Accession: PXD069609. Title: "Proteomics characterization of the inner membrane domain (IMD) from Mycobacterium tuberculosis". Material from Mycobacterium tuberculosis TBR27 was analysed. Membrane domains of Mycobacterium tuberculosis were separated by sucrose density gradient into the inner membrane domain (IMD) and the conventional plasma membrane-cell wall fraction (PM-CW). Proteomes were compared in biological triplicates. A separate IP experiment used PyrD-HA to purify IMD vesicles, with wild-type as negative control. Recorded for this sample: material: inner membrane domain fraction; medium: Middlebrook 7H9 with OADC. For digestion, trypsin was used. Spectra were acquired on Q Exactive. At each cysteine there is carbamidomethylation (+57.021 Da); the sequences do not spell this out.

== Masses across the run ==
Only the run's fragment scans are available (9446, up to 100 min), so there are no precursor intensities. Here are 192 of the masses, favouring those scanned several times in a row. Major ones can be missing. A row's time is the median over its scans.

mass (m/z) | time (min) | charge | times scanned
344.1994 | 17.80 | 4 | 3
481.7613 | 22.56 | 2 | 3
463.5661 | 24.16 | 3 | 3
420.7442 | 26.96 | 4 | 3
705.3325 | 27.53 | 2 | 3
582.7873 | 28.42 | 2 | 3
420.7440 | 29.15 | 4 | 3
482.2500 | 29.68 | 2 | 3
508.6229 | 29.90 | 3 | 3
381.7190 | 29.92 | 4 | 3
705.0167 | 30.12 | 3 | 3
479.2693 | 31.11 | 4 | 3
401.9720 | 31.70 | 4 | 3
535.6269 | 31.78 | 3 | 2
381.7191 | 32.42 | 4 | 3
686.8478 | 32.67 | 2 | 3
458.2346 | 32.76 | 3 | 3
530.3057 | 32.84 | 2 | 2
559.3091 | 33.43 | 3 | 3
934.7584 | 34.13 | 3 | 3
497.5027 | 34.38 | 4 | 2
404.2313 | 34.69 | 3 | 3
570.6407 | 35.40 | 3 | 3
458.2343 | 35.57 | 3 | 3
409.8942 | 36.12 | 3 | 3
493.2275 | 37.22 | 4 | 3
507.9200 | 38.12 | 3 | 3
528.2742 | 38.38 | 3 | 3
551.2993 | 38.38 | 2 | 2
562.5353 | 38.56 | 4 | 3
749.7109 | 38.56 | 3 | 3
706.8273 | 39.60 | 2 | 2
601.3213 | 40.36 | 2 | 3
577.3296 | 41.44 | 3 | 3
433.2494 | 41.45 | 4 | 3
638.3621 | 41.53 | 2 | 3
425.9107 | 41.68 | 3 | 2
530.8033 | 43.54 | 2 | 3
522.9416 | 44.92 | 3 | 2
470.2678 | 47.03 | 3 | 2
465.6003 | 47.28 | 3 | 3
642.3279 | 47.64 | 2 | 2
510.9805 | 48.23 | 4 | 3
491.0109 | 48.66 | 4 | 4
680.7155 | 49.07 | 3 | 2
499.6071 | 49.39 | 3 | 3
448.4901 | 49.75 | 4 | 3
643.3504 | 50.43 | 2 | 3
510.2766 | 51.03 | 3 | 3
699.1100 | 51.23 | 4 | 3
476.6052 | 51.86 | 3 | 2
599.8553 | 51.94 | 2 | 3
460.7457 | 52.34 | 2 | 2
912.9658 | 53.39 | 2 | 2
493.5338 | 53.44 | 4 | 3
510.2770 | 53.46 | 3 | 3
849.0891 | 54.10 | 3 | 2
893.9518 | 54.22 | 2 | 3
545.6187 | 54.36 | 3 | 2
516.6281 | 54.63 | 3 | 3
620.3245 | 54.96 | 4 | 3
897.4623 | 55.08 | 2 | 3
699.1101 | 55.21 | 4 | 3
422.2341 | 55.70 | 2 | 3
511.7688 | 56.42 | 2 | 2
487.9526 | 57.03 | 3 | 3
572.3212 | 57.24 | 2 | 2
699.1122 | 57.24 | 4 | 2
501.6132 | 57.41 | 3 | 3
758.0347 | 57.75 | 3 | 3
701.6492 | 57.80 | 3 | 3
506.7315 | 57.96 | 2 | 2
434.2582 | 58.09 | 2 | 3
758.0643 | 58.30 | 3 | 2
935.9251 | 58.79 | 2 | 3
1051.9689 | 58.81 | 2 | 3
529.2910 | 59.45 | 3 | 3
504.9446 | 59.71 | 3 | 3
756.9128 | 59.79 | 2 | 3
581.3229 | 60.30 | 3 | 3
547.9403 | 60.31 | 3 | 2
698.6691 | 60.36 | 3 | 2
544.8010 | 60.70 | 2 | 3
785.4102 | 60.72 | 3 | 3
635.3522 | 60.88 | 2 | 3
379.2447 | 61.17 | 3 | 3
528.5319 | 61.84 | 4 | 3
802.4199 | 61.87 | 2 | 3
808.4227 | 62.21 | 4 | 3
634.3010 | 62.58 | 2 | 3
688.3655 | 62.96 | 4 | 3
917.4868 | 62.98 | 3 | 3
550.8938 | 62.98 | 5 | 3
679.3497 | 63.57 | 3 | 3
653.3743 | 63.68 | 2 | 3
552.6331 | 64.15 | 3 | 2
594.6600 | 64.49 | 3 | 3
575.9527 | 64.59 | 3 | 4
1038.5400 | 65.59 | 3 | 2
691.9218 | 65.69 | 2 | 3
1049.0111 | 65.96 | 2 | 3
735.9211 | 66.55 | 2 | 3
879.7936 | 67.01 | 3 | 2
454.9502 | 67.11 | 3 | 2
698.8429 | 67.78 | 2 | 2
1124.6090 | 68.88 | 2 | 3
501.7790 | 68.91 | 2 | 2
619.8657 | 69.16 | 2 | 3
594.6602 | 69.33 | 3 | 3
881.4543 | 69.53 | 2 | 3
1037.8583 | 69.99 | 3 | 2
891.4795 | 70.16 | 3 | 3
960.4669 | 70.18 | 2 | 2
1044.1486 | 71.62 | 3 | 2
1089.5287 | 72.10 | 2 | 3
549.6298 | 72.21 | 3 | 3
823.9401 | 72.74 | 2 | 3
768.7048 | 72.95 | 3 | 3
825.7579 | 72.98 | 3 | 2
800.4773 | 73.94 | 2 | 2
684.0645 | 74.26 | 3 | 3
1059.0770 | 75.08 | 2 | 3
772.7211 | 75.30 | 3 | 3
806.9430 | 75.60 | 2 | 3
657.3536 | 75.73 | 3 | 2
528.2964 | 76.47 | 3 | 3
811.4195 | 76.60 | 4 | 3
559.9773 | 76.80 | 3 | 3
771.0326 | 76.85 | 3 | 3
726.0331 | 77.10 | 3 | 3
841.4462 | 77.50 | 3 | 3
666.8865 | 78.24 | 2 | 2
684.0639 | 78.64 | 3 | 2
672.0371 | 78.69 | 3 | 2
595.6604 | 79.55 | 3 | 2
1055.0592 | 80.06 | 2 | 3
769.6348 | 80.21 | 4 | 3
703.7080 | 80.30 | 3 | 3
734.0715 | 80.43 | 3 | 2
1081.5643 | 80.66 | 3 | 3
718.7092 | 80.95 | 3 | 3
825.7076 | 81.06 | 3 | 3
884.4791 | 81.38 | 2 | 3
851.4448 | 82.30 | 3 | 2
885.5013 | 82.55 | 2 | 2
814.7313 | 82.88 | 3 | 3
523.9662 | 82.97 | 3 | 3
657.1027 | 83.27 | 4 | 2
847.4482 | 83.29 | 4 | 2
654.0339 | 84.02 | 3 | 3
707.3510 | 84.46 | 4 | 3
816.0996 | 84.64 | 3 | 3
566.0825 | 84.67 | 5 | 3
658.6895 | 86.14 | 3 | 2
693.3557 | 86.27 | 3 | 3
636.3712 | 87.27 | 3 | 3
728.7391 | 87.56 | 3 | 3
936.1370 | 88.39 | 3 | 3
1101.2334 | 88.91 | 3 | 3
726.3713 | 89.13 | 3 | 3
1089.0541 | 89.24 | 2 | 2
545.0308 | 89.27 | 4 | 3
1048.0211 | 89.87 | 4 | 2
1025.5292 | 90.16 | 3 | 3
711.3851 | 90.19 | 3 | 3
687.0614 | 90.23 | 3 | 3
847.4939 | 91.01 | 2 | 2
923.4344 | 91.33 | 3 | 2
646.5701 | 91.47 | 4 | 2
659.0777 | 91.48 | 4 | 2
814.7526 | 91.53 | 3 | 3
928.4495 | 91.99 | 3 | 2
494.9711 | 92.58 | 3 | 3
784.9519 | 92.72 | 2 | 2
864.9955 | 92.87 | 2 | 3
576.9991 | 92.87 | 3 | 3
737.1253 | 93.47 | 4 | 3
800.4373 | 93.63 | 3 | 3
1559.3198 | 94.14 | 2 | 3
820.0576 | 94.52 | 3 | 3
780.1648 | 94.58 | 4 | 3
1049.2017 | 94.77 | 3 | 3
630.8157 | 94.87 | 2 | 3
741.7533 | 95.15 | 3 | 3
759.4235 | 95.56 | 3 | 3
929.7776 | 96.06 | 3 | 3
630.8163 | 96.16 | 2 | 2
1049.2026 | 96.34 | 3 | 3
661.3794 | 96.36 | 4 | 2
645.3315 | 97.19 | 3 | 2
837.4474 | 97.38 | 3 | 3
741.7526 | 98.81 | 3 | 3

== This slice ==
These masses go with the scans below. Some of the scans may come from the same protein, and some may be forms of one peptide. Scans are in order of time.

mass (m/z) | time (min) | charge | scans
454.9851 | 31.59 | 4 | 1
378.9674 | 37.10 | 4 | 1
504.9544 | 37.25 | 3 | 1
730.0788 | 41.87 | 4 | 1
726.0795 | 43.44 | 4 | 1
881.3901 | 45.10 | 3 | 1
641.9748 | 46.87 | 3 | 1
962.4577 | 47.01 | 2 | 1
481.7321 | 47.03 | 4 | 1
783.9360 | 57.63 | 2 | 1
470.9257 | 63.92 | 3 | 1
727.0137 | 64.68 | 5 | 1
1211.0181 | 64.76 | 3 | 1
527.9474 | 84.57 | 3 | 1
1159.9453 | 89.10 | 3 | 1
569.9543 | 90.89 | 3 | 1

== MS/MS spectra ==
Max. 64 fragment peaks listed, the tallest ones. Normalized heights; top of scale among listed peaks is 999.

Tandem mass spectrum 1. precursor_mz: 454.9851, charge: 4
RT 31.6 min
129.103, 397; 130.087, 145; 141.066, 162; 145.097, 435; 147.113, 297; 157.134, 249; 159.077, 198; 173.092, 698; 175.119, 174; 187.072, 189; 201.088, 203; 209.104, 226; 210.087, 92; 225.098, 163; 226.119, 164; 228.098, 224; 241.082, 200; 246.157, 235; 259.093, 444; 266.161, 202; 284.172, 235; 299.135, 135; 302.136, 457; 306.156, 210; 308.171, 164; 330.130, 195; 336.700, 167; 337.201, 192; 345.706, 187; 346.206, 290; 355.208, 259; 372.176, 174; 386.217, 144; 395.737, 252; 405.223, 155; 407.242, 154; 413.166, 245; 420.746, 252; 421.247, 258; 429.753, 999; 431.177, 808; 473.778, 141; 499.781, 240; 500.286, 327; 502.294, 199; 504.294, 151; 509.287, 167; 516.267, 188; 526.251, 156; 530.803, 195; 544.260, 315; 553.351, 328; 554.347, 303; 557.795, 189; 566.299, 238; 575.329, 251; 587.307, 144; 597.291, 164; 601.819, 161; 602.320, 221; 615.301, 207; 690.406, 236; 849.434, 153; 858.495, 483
Peak assignments:
m/z 429.753: y8(2+)
m/z 431.177: b4
m/z 173.092: b2
m/z 858.495: y8
m/z 302.136: b3
m/z 259.093: int(EE)
m/z 145.097: a2
m/z 129.103: y1-18
m/z 553.351: y5
m/z 544.260: b5
m/z 147.113: y1
m/z 355.208: y3
m/z 575.329: int(PAHVVA)
m/z 413.166: b4-18
m/z 499.781: y10-18(2+)
m/z 566.299: y11(2+)
m/z 690.406: y6
m/z 284.172: y2
m/z 209.104: int(AH)
m/z 602.320: y12(2+) 13C
m/z 306.156: int(PAH)
m/z 615.301: b6
m/z 201.088: int(AE)
m/z 266.161: y2-18
m/z 241.082: int(EE-18)
m/z 159.077: int(GT)
m/z 330.130: int(AEE)
m/z 337.201: y3-18
m/z 187.072: int(AD)
m/z 516.267: a5
m/z 345.706: y6(2+)
m/z 372.176: int(EEI)
m/z 308.171: int(AHV)
m/z 597.291: b6-18
m/z 141.066: int(GT-18)
m/z 601.819: y12(2+)
m/z 526.251: b5-18
m/z 405.223: int(PAHV)
m/z 407.242: int(AHVV)
m/z 849.434: y17-18(2+)
m/z 504.294: int(PAHVV)
m/z 130.087: y1-17
m/z 587.307: a6
Leading candidate: TAEEIAADGTPAHVVAHK (very high)

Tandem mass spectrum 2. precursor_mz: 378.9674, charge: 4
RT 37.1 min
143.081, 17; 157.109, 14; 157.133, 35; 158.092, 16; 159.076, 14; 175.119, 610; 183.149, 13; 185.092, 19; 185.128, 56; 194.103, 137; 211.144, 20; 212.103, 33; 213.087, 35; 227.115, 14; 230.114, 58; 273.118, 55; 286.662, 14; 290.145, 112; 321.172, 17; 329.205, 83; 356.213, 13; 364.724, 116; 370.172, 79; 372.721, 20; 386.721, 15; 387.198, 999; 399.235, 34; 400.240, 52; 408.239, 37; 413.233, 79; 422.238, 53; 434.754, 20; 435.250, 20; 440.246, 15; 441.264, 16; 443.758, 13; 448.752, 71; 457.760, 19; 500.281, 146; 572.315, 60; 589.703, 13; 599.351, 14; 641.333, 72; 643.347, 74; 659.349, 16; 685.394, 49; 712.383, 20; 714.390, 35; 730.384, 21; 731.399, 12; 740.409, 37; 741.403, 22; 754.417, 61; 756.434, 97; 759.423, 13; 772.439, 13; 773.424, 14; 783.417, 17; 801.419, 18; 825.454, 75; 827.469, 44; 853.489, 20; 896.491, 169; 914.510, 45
Peak assignments:
m/z 387.198: y3
m/z 175.119: y1
m/z 896.491: b9-18
m/z 500.281: y4
m/z 194.103: y3(2+)
m/z 290.145: y2
m/z 756.434: b7
m/z 370.172: y3-17
m/z 448.752: b9-18(2+)
m/z 572.315: b5
m/z 230.114: int(AAS)
m/z 185.128: int(AL)
m/z 273.118: y2-17
m/z 685.394: b6
m/z 914.510: b9
m/z 827.469: b8
m/z 213.087: int(PD)
m/z 157.133: int(AL-28)
m/z 212.103: int(AAS-18)
m/z 211.144: int(LP)
m/z 457.760: b9(2+)
m/z 185.092: int(PD-28)
m/z 143.081: int(AA)
m/z 158.092: y1-17
m/z 159.076: int(AS)
m/z 599.351: y5
m/z 286.662: b5(2+)
m/z 157.109: y1-18
m/z 183.149: int(LP-28)
Leading candidate: RKSEALAASVLPDR (very high)

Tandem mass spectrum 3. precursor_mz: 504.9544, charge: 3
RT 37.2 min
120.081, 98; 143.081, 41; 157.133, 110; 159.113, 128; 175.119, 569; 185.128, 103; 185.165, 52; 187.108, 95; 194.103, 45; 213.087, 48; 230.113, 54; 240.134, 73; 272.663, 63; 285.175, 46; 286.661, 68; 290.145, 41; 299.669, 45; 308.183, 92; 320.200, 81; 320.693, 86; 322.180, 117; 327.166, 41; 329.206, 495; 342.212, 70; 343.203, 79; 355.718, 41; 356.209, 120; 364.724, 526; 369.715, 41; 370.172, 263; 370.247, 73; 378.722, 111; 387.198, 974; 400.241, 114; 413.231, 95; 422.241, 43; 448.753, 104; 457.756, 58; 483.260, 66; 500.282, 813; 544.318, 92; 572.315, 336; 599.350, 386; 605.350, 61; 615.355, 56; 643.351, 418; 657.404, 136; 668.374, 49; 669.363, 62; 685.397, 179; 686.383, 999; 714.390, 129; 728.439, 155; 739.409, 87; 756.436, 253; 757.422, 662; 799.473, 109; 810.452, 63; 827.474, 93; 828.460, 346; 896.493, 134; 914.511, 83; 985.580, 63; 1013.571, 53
Same neutral mass as scan 2, at another charge and at about the same time. Recurring here: scan 2's b9, b9(2+), y1, y2, y3, y3(2+), y4 and y5.
Peak assignments:
m/z 686.383: y6
m/z 387.198: y3
m/z 500.282: y4
m/z 757.422: y7
m/z 175.119: y1
m/z 599.350: y5
m/z 828.460: y8
m/z 572.315: b5
m/z 370.172: y3-17
m/z 756.436: b7
m/z 685.397: b6
m/z 728.439: a7
m/z 657.404: a6
m/z 896.493: b9-18
m/z 159.113: int(SV-28)
m/z 378.722: b7(2+)
m/z 157.133: int(AL-28)
m/z 799.473: a8
m/z 448.753: b9-18(2+)
m/z 185.128: int(AL)
m/z 187.108: int(SV)
m/z 827.474: b8
m/z 544.318: a5
m/z 739.409: b7-17
m/z 914.511: b9
m/z 343.203: b6(2+)
m/z 286.661: b5(2+)
m/z 810.452: b8-17
m/z 985.580: a10
m/z 669.363: y6-17
m/z 457.756: b9(2+)
m/z 230.113: int(AAS)
m/z 1013.571: b10
m/z 668.374: b6-17
m/z 213.087: int(PD)
m/z 194.103: y3(2+)
m/z 369.715: b7-18(2+)
m/z 143.081: int(AA)
m/z 290.145: y2
Leading candidate: RKSEALAASVLPDR (very high)

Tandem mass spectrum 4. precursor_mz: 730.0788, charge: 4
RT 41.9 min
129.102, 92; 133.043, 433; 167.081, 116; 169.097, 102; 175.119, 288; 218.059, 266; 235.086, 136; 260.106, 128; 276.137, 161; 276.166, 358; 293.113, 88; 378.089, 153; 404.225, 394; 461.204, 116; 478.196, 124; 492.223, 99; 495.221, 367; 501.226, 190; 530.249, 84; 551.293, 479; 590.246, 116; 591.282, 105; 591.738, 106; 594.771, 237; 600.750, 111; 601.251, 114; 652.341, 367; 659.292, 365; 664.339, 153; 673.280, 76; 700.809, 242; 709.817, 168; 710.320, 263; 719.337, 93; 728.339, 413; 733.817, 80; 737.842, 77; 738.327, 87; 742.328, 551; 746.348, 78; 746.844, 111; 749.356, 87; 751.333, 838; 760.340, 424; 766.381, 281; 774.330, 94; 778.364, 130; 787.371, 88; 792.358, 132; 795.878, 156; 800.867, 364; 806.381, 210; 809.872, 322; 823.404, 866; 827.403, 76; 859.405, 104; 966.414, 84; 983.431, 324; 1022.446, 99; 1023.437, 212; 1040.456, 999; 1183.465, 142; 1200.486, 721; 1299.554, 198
Peak assignments:
m/z 1040.456: y9
m/z 823.404: y7
m/z 751.333: b13-18(2+)
m/z 1200.486: y10
m/z 551.293: y4
m/z 133.043: immonium C(cam)
m/z 760.340: b13(2+)
m/z 728.339: b6
m/z 404.225: y3
m/z 652.341: y5
m/z 659.292: b11(2+)
m/z 800.867: y14(2+)
m/z 276.166: y2
m/z 983.431: y8
m/z 809.872: b14(2+)
m/z 175.119: y1
m/z 766.381: y6
m/z 218.059: int(CG)
m/z 710.320: b12(2+) 13C
m/z 700.809: b12-18(2+)
m/z 594.771: b10(2+)
m/z 1023.437: y9-17
m/z 806.381: y7-17
m/z 1299.554: y11
m/z 709.817: b12(2+)
m/z 276.137: b2
m/z 664.339: b6-64
m/z 378.089: int(CGC)
m/z 1183.465: y10-17
m/z 792.358: y14-17(2+)
m/z 260.106: int(VC)
m/z 478.196: b4
m/z 461.204: int(PAYE)
m/z 590.246: int(PAYEE)
m/z 601.251: y10(2+) 13C
m/z 600.750: y10(2+)
m/z 591.738: y10-18(2+)
m/z 591.282: b5
m/z 859.405: b15(2+)
m/z 169.097: int(PA)
m/z 1022.446: y9-18
m/z 492.223: y8(2+)
m/z 293.113: int(YE)
m/z 749.356: y6-17
m/z 530.249: b9(2+)
m/z 966.414: y8-17
Leading candidate: M(ox)KSDIHPAYEETTVVCGCGNTFQTR (very high)

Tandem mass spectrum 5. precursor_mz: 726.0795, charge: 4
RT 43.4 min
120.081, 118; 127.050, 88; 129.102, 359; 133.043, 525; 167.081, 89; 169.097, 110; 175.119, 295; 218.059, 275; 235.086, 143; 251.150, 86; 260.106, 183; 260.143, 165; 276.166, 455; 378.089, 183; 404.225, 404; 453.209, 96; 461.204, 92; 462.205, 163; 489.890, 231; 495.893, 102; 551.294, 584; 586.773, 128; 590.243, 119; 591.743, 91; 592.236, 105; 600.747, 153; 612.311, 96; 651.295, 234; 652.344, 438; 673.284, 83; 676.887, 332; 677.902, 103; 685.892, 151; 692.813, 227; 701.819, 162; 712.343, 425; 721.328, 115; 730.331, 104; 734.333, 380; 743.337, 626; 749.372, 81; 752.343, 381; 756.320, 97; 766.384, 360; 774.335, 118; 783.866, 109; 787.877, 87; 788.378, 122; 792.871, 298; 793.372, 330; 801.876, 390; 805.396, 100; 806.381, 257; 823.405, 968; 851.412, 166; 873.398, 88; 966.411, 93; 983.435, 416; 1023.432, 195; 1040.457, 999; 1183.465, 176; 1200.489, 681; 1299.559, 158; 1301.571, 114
Against scan 4, the neutral mass is about 16.00 Da lighter. The peaks in common include scan 4's y5, y6, y7, y8, y9, y10, y10(2+) and y11. Moved by the same mass, divided by the ion's charge: scan 4's b2 to 260.143, b4 to 462.205, b6 to 712.343, b10(2+) to 586.773, b11(2+) to 651.295.
Peak assignments:
m/z 1040.457: y9
m/z 823.405: y7
m/z 1200.489: y10
m/z 743.337: b13-18(2+)
m/z 551.294: y4
m/z 133.043: immonium C(cam)
m/z 276.166: y2
m/z 652.344: y5
m/z 712.343: b6
m/z 983.435: y8
m/z 404.225: y3
m/z 801.876: b14(2+)
m/z 752.343: b13(2+)
m/z 766.384: y6
m/z 793.372: b14-18(2+) 13C
m/z 792.871: b14-18(2+)
m/z 175.119: y1
m/z 218.059: int(CG)
m/z 806.381: y7-17
m/z 651.295: b11(2+)
m/z 692.813: b12-18(2+)
m/z 1023.432: y9-17
m/z 378.089: int(CGC)
m/z 260.106: int(VC)
m/z 1183.465: y10-17
m/z 851.412: b15(2+)
m/z 260.143: b2
m/z 462.205: b4
m/z 701.819: b12(2+)
m/z 1299.559: y11
m/z 600.747: y10(2+)
m/z 586.773: b10(2+)
m/z 590.243: int(PAYEE)
m/z 120.081: immonium F
m/z 1301.571: b11
m/z 169.097: int(PA)
m/z 592.236: y10-17(2+)
m/z 805.396: y7-18
m/z 453.209: int(SDIH)
m/z 966.411: y8-17
m/z 461.204: int(PAYE)
m/z 591.743: y10-18(2+)
m/z 251.150: int(IH)
Leading candidate: MKSDIHPAYEETTVVCGCGNTFQTR (very high)

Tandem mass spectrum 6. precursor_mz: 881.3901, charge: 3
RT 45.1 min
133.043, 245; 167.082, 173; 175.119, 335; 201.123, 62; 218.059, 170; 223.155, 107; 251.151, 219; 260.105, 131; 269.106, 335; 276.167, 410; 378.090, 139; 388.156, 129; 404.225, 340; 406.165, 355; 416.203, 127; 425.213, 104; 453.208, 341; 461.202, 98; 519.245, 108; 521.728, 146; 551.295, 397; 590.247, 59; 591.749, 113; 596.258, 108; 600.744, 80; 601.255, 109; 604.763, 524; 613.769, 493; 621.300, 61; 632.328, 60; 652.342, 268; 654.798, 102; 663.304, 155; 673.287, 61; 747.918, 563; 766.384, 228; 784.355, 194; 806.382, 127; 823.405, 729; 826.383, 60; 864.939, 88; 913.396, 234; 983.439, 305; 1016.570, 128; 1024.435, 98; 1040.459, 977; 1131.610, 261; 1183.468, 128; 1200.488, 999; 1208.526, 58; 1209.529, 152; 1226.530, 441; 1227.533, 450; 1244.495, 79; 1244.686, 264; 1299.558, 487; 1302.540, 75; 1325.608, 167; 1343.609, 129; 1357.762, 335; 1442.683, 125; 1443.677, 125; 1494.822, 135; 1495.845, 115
Relative to scan 5, the neutral mass is about 259.14 Da lighter. The peaks in common include that scan's y5, y6, y7, y8, y9, y10, y10(2+) and y11. Shifted by that mass, divided by the ion's charge: scan 5's b6 to 453.208 (b4 here), b11(2+) to 521.728 (b9(2+) here).
Peak assignments:
m/z 1200.488: y10
m/z 1040.459: y9
m/z 823.405: y7
m/z 613.769: b11-18(2+)
m/z 1299.558: y11
m/z 1227.533: b11-18 13C
m/z 1226.530: b11-18
m/z 276.167: y2
m/z 551.295: y4
m/z 453.208: b4
m/z 404.225: y3
m/z 175.119: y1
m/z 983.439: y8
m/z 652.342: y5
m/z 133.043: immonium C(cam)
m/z 913.396: b8
m/z 766.384: y6
m/z 251.151: int(IH)
m/z 784.355: b7
m/z 218.059: int(CG)
m/z 1325.608: b12-18
m/z 663.304: b12-18(2+)
m/z 521.728: b9(2+)
m/z 378.090: int(CGC)
m/z 260.105: int(VC)
m/z 1343.609: b12
m/z 1183.468: y10-17
m/z 416.203: int(VVCG)
m/z 806.382: y7-17
m/z 1443.677: b13 13C
m/z 1442.683: b13
m/z 591.749: y10-18(2+)
m/z 601.255: y10(2+) 13C
m/z 223.155: int(IH-28)
m/z 425.213: a4
m/z 1024.435: b9-18
m/z 461.202: int(PAYE)
m/z 600.744: y10(2+)
m/z 201.123: int(TV)
m/z 621.300: b6
m/z 590.247: int(PAYEE)
Leading candidate: SDIHPAYEETTVVCGCGNTFQTR (very high)

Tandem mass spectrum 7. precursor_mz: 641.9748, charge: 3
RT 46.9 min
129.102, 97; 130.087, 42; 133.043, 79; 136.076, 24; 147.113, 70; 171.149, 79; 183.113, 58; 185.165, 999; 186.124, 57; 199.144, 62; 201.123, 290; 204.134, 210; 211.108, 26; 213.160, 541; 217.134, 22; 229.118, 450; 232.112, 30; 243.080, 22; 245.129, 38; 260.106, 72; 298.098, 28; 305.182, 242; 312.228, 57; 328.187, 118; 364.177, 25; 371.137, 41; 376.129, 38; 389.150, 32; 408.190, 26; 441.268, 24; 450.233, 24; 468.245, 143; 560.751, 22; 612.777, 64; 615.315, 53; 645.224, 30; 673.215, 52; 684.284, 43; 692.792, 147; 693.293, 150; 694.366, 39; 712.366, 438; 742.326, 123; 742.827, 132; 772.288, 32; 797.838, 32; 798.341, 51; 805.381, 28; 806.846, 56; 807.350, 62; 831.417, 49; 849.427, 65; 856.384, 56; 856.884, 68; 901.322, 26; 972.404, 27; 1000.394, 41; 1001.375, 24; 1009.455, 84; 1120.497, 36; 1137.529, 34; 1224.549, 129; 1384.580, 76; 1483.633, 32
Peak assignments:
m/z 185.165: a2
m/z 213.160: b2
m/z 229.118: int(VE)
m/z 712.366: y6
m/z 201.123: int(VE-28)
m/z 305.182: y3
m/z 204.134: y2
m/z 693.293: y11(2+) 13C
m/z 692.792: y11(2+)
m/z 468.245: y4
m/z 742.827: y12(2+) 13C
m/z 1224.549: y10
m/z 742.326: y12(2+)
m/z 328.187: int(VVE)
m/z 129.102: y1-18
m/z 1009.455: y8
m/z 133.043: immonium C(cam)
m/z 171.149: int(VV-28)
m/z 1384.580: y11
m/z 260.106: int(VC)
m/z 147.113: y1
m/z 856.884: y14(2+) 13C
m/z 849.427: y7
m/z 612.777: y10(2+)
m/z 199.144: int(VV)
m/z 807.350: y13(2+) 13C
m/z 186.124: y2-18
m/z 312.228: b3
m/z 806.846: y13(2+)
m/z 856.384: y14(2+)
m/z 615.315: y5
m/z 798.341: y13-17(2+)
m/z 831.417: y7-18
m/z 684.284: y11-17(2+)
m/z 130.087: y1-17
m/z 371.137: int(EVC-18)
m/z 245.129: int(PF)
m/z 376.129: int(CSQ)
m/z 1120.497: y9-17
m/z 797.838: y13-18(2+)
m/z 1483.633: y12
m/z 389.150: int(EVC)
m/z 232.112: int(VC-28)
m/z 298.098: int(CH)
m/z 408.190: int(PFY)
m/z 211.108: int(VE-18)
m/z 450.233: y4-18
m/z 136.076: immonium Y
m/z 441.268: b4
m/z 217.134: int(PF-28)
m/z 560.751: y9-17(2+)
Leading candidate: IVVEVCSQCHPFYTGK (very high)

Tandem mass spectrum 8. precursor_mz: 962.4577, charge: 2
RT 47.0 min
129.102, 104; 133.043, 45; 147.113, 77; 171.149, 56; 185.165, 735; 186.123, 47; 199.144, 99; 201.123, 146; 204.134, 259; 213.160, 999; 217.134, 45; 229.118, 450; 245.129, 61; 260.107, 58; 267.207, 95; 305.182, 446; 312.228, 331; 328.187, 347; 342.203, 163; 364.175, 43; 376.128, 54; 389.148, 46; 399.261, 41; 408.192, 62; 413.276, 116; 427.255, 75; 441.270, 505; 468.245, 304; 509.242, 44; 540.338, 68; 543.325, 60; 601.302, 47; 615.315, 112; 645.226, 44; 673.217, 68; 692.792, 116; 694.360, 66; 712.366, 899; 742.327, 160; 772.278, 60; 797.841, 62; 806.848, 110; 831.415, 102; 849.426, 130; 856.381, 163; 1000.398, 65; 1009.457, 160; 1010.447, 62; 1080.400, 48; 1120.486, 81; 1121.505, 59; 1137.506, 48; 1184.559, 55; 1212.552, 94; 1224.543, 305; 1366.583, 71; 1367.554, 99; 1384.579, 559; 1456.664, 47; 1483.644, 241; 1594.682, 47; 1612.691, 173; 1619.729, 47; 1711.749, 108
The same neutral mass as scan 7, at another charge and at about the same time. Shared peaks include that scan's y8, y10, y11, y11(2+), y12, y12(2+), y13(2+) and y14(2+).
Peak assignments:
m/z 213.160: b2
m/z 712.366: y6
m/z 185.165: a2
m/z 1384.579: y11
m/z 441.270: b4
m/z 229.118: int(VE)
m/z 305.182: y3
m/z 328.187: int(VVE)
m/z 312.228: b3
m/z 1224.543: y10
m/z 468.245: y4
m/z 204.134: y2
m/z 1483.644: y12
m/z 1612.691: y13
m/z 856.381: y14(2+)
m/z 742.327: y12(2+)
m/z 1009.457: y8
m/z 201.123: int(VE-28)
m/z 849.426: y7
m/z 692.792: y11(2+)
m/z 413.276: a4
m/z 615.315: y5
m/z 806.848: y13(2+)
m/z 1711.749: y14
m/z 129.102: y1-18
m/z 831.415: y7-18
m/z 199.144: int(VV)
m/z 1367.554: y11-17
m/z 1212.552: b10
m/z 1120.486: y9-17
m/z 147.113: y1
m/z 427.255: int(VVEV)
m/z 540.338: b5
m/z 694.360: y6-18
m/z 1010.447: y8 13C
m/z 797.841: y13-18(2+)
m/z 408.192: int(PFY)
m/z 245.129: int(PF)
m/z 1121.505: y9-17 13C
m/z 260.107: int(VC)
m/z 171.149: int(VV-28)
m/z 1184.559: a10
m/z 376.128: int(CSQ)
m/z 1137.506: y9
m/z 1456.664: b12
m/z 1619.729: b13
m/z 1594.682: y13-18
m/z 186.123: y2-18
m/z 389.148: int(EVC)
m/z 133.043: immonium C(cam)
m/z 217.134: int(PF-28)
m/z 509.242: int(PFYT)
Leading candidate: IVVEVCSQCHPFYTGK (very high)

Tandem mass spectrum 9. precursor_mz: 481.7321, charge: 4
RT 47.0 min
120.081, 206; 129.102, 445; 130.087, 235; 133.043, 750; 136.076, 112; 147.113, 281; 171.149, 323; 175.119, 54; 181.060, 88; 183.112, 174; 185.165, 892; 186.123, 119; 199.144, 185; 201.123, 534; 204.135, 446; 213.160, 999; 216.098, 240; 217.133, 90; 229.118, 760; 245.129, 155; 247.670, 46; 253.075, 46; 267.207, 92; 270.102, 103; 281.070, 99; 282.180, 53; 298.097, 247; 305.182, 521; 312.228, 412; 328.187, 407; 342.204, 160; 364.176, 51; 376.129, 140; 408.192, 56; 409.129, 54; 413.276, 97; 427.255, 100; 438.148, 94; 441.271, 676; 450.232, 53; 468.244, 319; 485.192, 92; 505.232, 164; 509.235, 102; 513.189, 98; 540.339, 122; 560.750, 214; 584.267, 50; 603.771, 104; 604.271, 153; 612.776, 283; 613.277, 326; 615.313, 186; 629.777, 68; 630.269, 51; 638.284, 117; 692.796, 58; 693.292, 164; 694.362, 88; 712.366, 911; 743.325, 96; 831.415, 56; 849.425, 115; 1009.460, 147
Same neutral mass as scan 8, at another charge and at about the same time. The peaks in common include that scan's y2, y3, y4, y5, y6, y7, y8 and y11(2+).
Peak assignments:
m/z 213.160: b2
m/z 712.366: y6
m/z 185.165: a2
m/z 229.118: int(VE)
m/z 133.043: immonium C(cam)
m/z 441.271: b4
m/z 201.123: int(VE-28)
m/z 305.182: y3
m/z 204.135: y2
m/z 129.102: y1-18
m/z 312.228: b3
m/z 328.187: int(VVE)
m/z 613.277: y10(2+) 13C
m/z 171.149: int(VV-28)
m/z 468.244: y4
m/z 612.776: y10(2+)
m/z 147.113: y1
m/z 298.097: int(CH)
m/z 216.098: int(SQ)
m/z 130.087: y1-17
m/z 560.750: y9-17(2+)
m/z 120.081: immonium F
m/z 615.313: y5
m/z 199.144: int(VV)
m/z 505.232: y8(2+)
m/z 245.129: int(PF)
m/z 604.271: y10-18(2+) 13C
m/z 1009.460: y8
m/z 376.129: int(CSQ)
m/z 540.339: b5
m/z 186.123: y2-18
m/z 849.425: y7
m/z 136.076: immonium Y
m/z 603.771: y10-18(2+)
m/z 270.102: int(CH-28)
m/z 509.235: int(PFYT)
m/z 427.255: int(VVEV)
m/z 513.189: int(SQCH)
m/z 413.276: a4
m/z 217.133: int(PF-28)
m/z 694.362: y6-18
m/z 692.796: y11(2+)
m/z 831.415: y7-18
m/z 408.192: int(PFY)
m/z 450.232: y4-18
Leading candidate: IVVEVCSQCHPFYTGK (very high)

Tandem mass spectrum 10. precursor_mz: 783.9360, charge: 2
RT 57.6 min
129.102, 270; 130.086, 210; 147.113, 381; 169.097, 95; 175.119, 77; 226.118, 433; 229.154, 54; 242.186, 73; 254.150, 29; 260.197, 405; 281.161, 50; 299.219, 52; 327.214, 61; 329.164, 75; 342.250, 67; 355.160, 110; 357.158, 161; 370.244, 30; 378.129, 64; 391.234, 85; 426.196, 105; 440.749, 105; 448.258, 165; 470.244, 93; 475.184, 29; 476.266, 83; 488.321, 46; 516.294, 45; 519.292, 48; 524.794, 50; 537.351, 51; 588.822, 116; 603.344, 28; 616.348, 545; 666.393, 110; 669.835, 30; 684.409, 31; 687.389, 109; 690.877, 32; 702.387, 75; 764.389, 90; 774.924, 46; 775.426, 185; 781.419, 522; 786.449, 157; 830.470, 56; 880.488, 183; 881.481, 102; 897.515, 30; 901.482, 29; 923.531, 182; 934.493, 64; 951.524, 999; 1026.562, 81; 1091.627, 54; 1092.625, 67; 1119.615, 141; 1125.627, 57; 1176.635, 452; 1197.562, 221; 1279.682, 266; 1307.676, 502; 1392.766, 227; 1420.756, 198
Peak assignments:
m/z 951.524: b9
m/z 616.348: y6
m/z 781.419: b7
m/z 1307.676: b13
m/z 1176.635: b12
m/z 226.118: int(PAG)
m/z 260.197: y2
m/z 147.113: y1
m/z 129.102: y1-18
m/z 1279.682: a13
m/z 1392.766: y14-18
m/z 130.086: y1-17
m/z 1420.756: b14
m/z 775.426: precursor-17(2+)
m/z 880.488: b8
m/z 923.531: a9
m/z 448.258: y4
m/z 357.158: int(PAGM)
m/z 786.449: y8
m/z 1119.615: b11
m/z 588.822: b12(2+)
m/z 666.393: b6
m/z 687.389: y7
m/z 440.749: b8(2+)
m/z 881.481: b8 13C
m/z 169.097: int(AP)
m/z 470.244: int(PAGML)
m/z 764.389: b7-17
m/z 391.234: y3
m/z 476.266: b9(2+)
m/z 242.186: y2-18
m/z 1092.625: a11 13C
m/z 934.493: b9-17
m/z 327.214: b3
m/z 1091.627: a11
m/z 299.219: a3
m/z 537.351: b5
m/z 524.794: b10(2+)
m/z 519.292: y5
m/z 774.924: precursor-18(2+)
m/z 901.482: y9
Leading candidate: RGLPIEDVAPAGMLK (very high)

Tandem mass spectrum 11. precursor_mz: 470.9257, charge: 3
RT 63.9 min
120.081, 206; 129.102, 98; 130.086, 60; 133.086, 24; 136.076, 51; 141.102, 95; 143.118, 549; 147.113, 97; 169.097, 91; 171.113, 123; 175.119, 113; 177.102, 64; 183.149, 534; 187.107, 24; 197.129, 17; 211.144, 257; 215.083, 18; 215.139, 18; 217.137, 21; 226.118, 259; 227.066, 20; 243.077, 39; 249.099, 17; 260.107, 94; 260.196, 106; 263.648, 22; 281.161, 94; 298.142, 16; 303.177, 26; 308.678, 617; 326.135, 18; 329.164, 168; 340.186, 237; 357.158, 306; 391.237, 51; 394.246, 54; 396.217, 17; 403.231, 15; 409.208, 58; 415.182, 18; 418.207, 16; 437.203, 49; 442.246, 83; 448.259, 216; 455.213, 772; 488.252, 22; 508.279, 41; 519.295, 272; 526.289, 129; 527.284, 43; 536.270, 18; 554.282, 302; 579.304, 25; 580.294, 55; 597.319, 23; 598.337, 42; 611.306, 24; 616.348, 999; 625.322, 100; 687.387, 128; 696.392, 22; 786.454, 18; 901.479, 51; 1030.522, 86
Relative to scan 10, this peptide measures about 156.10 Da lighter. Shared peaks include scan 10's y2, y3, y4, y5, y6, y7, y8 and y9. Shifted by that mass: scan 10's b3 to 171.113 (b2 here), b7 to 625.322 (b6 here).
Peak assignments:
m/z 616.348: y6
m/z 455.213: int(PIED)
m/z 308.678: y6(2+)
m/z 143.118: a2
m/z 183.149: int(LP-28)
m/z 357.158: int(PAGM)
m/z 554.282: int(PIEDV)
m/z 519.295: y5
m/z 226.118: int(PAG)
m/z 211.144: int(LP)
m/z 340.186: int(PIE)
m/z 448.259: y4
m/z 687.387: y7
m/z 171.113: b2
m/z 260.196: y2
m/z 625.322: b6
m/z 129.102: y1-18
m/z 147.113: y1
m/z 141.102: int(AP-28)
m/z 260.107: int(AGM)
m/z 169.097: int(AP)
m/z 1030.522: y10
m/z 130.086: y1-17
m/z 901.479: y9
m/z 391.237: y3
m/z 597.319: a6
m/z 415.182: int(EDVA)
m/z 786.454: y8
Leading candidate: GLPIEDVAPAGMLK (very high)

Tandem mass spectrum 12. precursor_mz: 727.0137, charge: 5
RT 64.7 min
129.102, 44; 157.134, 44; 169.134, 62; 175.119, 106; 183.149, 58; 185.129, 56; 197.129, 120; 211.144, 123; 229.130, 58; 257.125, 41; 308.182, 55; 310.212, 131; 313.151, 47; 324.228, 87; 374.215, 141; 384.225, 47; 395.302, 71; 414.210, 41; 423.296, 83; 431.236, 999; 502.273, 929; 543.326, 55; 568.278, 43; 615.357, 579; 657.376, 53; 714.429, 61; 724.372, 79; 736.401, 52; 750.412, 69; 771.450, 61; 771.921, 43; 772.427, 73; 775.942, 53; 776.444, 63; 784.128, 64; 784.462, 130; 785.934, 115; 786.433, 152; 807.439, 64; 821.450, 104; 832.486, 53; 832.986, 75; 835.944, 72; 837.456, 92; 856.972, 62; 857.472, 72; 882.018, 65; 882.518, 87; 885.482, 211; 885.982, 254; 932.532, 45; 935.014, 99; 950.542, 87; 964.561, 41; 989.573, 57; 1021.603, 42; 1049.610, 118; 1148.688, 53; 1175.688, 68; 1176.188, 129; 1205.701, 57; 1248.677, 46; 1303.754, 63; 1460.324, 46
Peak assignments:
m/z 431.236: y5
m/z 502.273: y6
m/z 615.357: y7
m/z 885.982: b19(2+) 13C
m/z 885.482: b19(2+)
m/z 786.433: b16(2+) 13C
m/z 374.215: y4
m/z 310.212: b3
m/z 784.462: b24(3+) 13C
m/z 1176.188: b24(2+) 13C
m/z 211.144: int(PL)
m/z 197.129: b2
m/z 785.934: b16(2+)
m/z 175.119: y1
m/z 821.450: b17(2+)
m/z 935.014: b20(2+)
m/z 882.518: y19(2+) 13C
m/z 324.228: int(PLI)
m/z 423.296: b4
m/z 832.986: y18(2+) 13C
m/z 857.472: b18(2+) 13C
m/z 395.302: a4
m/z 750.412: b15(2+)
m/z 1175.688: b24(2+)
m/z 882.018: y19(2+)
m/z 784.128: b24(3+)
m/z 776.444: y17(2+) 13C
m/z 169.134: a2
m/z 856.972: b18(2+)
m/z 714.429: y8
m/z 771.450: y9
m/z 183.149: int(PL-28)
m/z 229.130: y2-17
m/z 989.573: b10
m/z 185.129: int(IA)
m/z 308.182: y7(2+)
m/z 775.942: y17(2+)
m/z 657.376: b13(2+)
m/z 832.486: y18(2+)
m/z 313.151: int(ASPG)
m/z 157.134: int(IA-28)
m/z 257.125: int(AGGA)
m/z 414.210: y5-17
Leading candidate: VPLIGGTITHPVQGEAAAGVVLLRPASPGTGVIAGGAAR (very high)

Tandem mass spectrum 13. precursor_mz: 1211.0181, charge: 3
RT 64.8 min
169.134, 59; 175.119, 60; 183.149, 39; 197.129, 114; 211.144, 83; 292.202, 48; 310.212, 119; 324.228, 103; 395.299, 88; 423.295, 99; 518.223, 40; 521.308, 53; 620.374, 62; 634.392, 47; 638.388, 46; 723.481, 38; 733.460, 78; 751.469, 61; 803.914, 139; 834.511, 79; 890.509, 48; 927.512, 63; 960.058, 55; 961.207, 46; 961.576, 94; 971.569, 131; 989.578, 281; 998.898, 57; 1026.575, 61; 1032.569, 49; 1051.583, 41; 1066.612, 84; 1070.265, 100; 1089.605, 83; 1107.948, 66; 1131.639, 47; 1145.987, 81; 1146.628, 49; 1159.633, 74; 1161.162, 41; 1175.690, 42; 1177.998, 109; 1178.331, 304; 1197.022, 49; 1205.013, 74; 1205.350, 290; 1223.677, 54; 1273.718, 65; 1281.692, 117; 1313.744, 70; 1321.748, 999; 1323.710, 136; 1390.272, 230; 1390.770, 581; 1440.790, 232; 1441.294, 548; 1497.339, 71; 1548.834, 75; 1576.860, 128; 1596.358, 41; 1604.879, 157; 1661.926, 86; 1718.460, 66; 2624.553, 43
Same neutral mass as scan 12, in a different charge state and at about the same time. Shared peaks include that scan's b2, b3, b4, b10, b24(2+) and y1.
Peak assignments:
m/z 1321.748: y29(2+)
m/z 1390.770: y30(2+) 13C
m/z 1441.294: y31(2+) 13C
m/z 1178.331: y38(3+) 13C
m/z 1205.350: precursor-17(3+)
m/z 989.578: b10
m/z 1440.790: y31(2+)
m/z 1390.272: y30(2+)
m/z 1604.879: y35(2+)
m/z 971.569: b10-18
m/z 310.212: b3
m/z 1281.692: y15
m/z 197.129: b2
m/z 1177.998: y38(3+)
m/z 324.228: int(PLI)
m/z 423.295: b4
m/z 961.576: a10
m/z 395.299: a4
m/z 1066.612: y24(2+)
m/z 211.144: int(PL)
m/z 834.511: b9-18
m/z 733.460: b8-18
m/z 1205.013: precursor-18(3+)
m/z 1497.339: y32(2+)
m/z 1313.744: b13
m/z 1107.948: y36(3+)
m/z 620.374: b7-18
m/z 1026.575: y12
m/z 751.469: b8
m/z 175.119: y1
m/z 169.134: a2
m/z 960.058: y21(2+)
m/z 1223.677: y27(2+)
m/z 1032.569: b22-17(2+)
m/z 292.202: b3-18
m/z 638.388: b7
m/z 1175.690: b24(2+)
m/z 1596.358: y35-17(2+)
m/z 183.149: int(PL-28)
m/z 723.481: a8
Leading candidate: VPLIGGTITHPVQGEAAAGVVLLRPASPGTGVIAGGAAR (high)

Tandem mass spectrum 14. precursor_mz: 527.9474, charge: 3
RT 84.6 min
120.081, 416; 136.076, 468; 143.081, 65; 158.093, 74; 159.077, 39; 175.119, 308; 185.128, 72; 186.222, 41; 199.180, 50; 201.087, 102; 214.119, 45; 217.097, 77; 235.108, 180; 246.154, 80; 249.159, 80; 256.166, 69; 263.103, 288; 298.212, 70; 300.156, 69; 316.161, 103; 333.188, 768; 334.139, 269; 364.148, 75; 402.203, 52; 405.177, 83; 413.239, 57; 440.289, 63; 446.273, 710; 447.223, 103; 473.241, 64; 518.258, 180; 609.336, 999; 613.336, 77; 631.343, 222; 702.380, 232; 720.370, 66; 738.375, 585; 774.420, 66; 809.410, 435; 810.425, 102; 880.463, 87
Peak assignments:
m/z 609.336: y5
m/z 333.188: y3
m/z 446.273: y4
m/z 738.375: y6
m/z 136.076: immonium Y
m/z 809.410: y7
m/z 120.081: immonium F
m/z 175.119: y1
m/z 263.103: b2
m/z 334.139: b3
m/z 702.380: b7
m/z 631.343: b6
m/z 235.108: a2
m/z 316.161: y3-17
m/z 447.223: b4
m/z 201.087: int(AE)
m/z 810.425: y7 13C
m/z 880.463: y8
m/z 246.154: y2
m/z 613.336: b6-18
m/z 364.148: int(AEY)
m/z 158.093: y1-17
m/z 185.128: int(AL)
m/z 298.212: int(ALL)
m/z 300.156: int(DAL)
m/z 256.166: int(LAA)
m/z 720.370: y6-18
m/z 143.081: int(AA)
m/z 413.239: int(DALL)
m/z 214.119: int(AAA)
m/z 159.077: int(SA)
Leading candidate: FDALLAAAAEYISAR (very high)

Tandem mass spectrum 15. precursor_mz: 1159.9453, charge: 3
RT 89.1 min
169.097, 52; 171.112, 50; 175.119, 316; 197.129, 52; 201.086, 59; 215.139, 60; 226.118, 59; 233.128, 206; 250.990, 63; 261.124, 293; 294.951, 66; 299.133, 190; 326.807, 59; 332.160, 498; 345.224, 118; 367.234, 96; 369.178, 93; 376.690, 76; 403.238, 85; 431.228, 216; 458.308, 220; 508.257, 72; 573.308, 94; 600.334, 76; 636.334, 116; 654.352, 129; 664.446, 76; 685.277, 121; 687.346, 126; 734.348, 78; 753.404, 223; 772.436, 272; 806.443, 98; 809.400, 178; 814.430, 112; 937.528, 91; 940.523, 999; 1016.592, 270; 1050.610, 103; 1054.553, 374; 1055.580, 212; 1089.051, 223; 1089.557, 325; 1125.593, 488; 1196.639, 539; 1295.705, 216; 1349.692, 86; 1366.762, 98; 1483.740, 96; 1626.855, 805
Peak assignments:
m/z 940.523: y9
m/z 1626.855: y16
m/z 1196.639: y12
m/z 332.160: int(PYA)
m/z 1125.593: y11
m/z 1054.553: y10
m/z 175.119: y1
m/z 261.124: int(PY)
m/z 772.436: y7
m/z 753.404: b8
m/z 458.308: y4
m/z 431.228: int(VPYA)
m/z 1295.705: y13
m/z 233.128: int(PY-28)
m/z 654.352: b7
m/z 345.224: y3
m/z 636.334: b7-18
m/z 1050.610: b11
m/z 1366.762: y14
m/z 806.443: b9-18
m/z 367.234: int(PAVV)
m/z 573.308: int(PYAVAA)
m/z 369.178: b4-18
m/z 937.528: b10
m/z 1349.692: y14-17
m/z 201.086: int(AE)
m/z 169.097: int(PA)
m/z 197.129: int(VP)
m/z 171.112: b2
Leading candidate: LGSEPAVVALIAEGESQTVPYAVAANPAAQDLGIR (high)

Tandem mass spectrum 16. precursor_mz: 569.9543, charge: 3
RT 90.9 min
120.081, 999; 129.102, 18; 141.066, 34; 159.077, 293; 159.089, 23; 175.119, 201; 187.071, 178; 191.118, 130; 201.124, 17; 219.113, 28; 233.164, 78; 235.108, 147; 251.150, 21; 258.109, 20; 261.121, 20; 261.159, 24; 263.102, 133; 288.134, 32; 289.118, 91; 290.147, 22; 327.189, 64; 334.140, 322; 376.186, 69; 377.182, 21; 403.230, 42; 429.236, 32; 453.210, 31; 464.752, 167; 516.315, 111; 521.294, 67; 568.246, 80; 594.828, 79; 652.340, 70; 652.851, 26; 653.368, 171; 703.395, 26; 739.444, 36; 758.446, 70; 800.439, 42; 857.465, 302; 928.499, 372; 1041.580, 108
Peak assignments:
m/z 120.081: immonium F
m/z 928.499: y8
m/z 334.140: b3
m/z 857.465: y7
m/z 159.077: a2
m/z 175.119: y1
m/z 187.071: b2
m/z 653.368: y5
m/z 464.752: y8(2+)
m/z 235.108: int(DF-28)
m/z 263.102: int(DF)
m/z 191.118: int(AF-28)
m/z 516.315: y4
m/z 1041.580: y9
m/z 594.828: y10(2+)
m/z 233.164: int(FL-28)
m/z 652.340: y11(2+)
m/z 376.186: int(DFL)
m/z 521.294: y9(2+)
m/z 327.189: y5(2+)
m/z 403.230: y3
m/z 800.439: y6
m/z 429.236: y7(2+)
m/z 219.113: int(AF)
m/z 652.851: y11(2+) 13C
m/z 261.159: int(FL)
m/z 290.147: y2
m/z 377.182: int(DFL) 13C
m/z 251.150: int(HI)
Leading candidate: DAFADFLAGFHIIDR (very high)

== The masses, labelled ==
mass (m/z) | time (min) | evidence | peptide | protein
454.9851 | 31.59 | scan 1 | TAEEIAADGTPAHVVAHK | pgi
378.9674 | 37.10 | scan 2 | RKSEALAASVLPDR | rpsE
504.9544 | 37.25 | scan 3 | RKSEALAASVLPDR | rpsE
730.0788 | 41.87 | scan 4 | M(ox)KSDIHPAYEETTVVCGCGNTFQTR | rpmE
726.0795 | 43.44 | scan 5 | MKSDIHPAYEETTVVCGCGNTFQTR | rpmE
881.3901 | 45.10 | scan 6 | SDIHPAYEETTVVCGCGNTFQTR | rpmE
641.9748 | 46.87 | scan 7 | IVVEVCSQCHPFYTGK | rpmE
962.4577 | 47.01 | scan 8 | IVVEVCSQCHPFYTGK | rpmE
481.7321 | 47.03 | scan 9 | IVVEVCSQCHPFYTGK | rpmE
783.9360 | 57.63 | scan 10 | RGLPIEDVAPAGMLK | rpsE
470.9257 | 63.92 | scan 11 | GLPIEDVAPAGMLK | rpsE
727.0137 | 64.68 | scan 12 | VPLIGGTITHPVQGEAAAGVVLLRPASPGTGVIAGGAAR | rpsE
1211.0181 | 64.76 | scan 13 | VPLIGGTITHPVQGEAAAGVVLLRPASPGTGVIAGGAAR | rpsE
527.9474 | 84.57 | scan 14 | FDALLAAAAEYISAR | Nucleotidyl transferase of uncharacterized function (DUF2204) (A0A655HPJ5)
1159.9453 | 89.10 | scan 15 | LGSEPAVVALIAEGESQTVPYAVAANPAAQDLGIR | alaS
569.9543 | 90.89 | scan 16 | DAFADFLAGFHIIDR | pgi

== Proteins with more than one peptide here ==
- Scans 1 and 16: 2 peptides of Glucose-6-phosphate isomerase (pgi, P9WN69). These scans cover residues 290-304 and 444-461 of its 553 residues.
- Scans 2, 3, 10, 11, 12 and 13: 4 peptides of Small ribosomal subunit protein uS5 (rpsE, P9WH33). These scans cover residues 105-143, 188-202 and 205-218 of its 220 residues.
- Scans 4, 5, 6, 7, 8 and 9: 3 peptides of Large ribosomal subunit protein bL31 (rpmE, P9WHA1). These scans cover residues 1-25 and 33-48 of its 80 residues.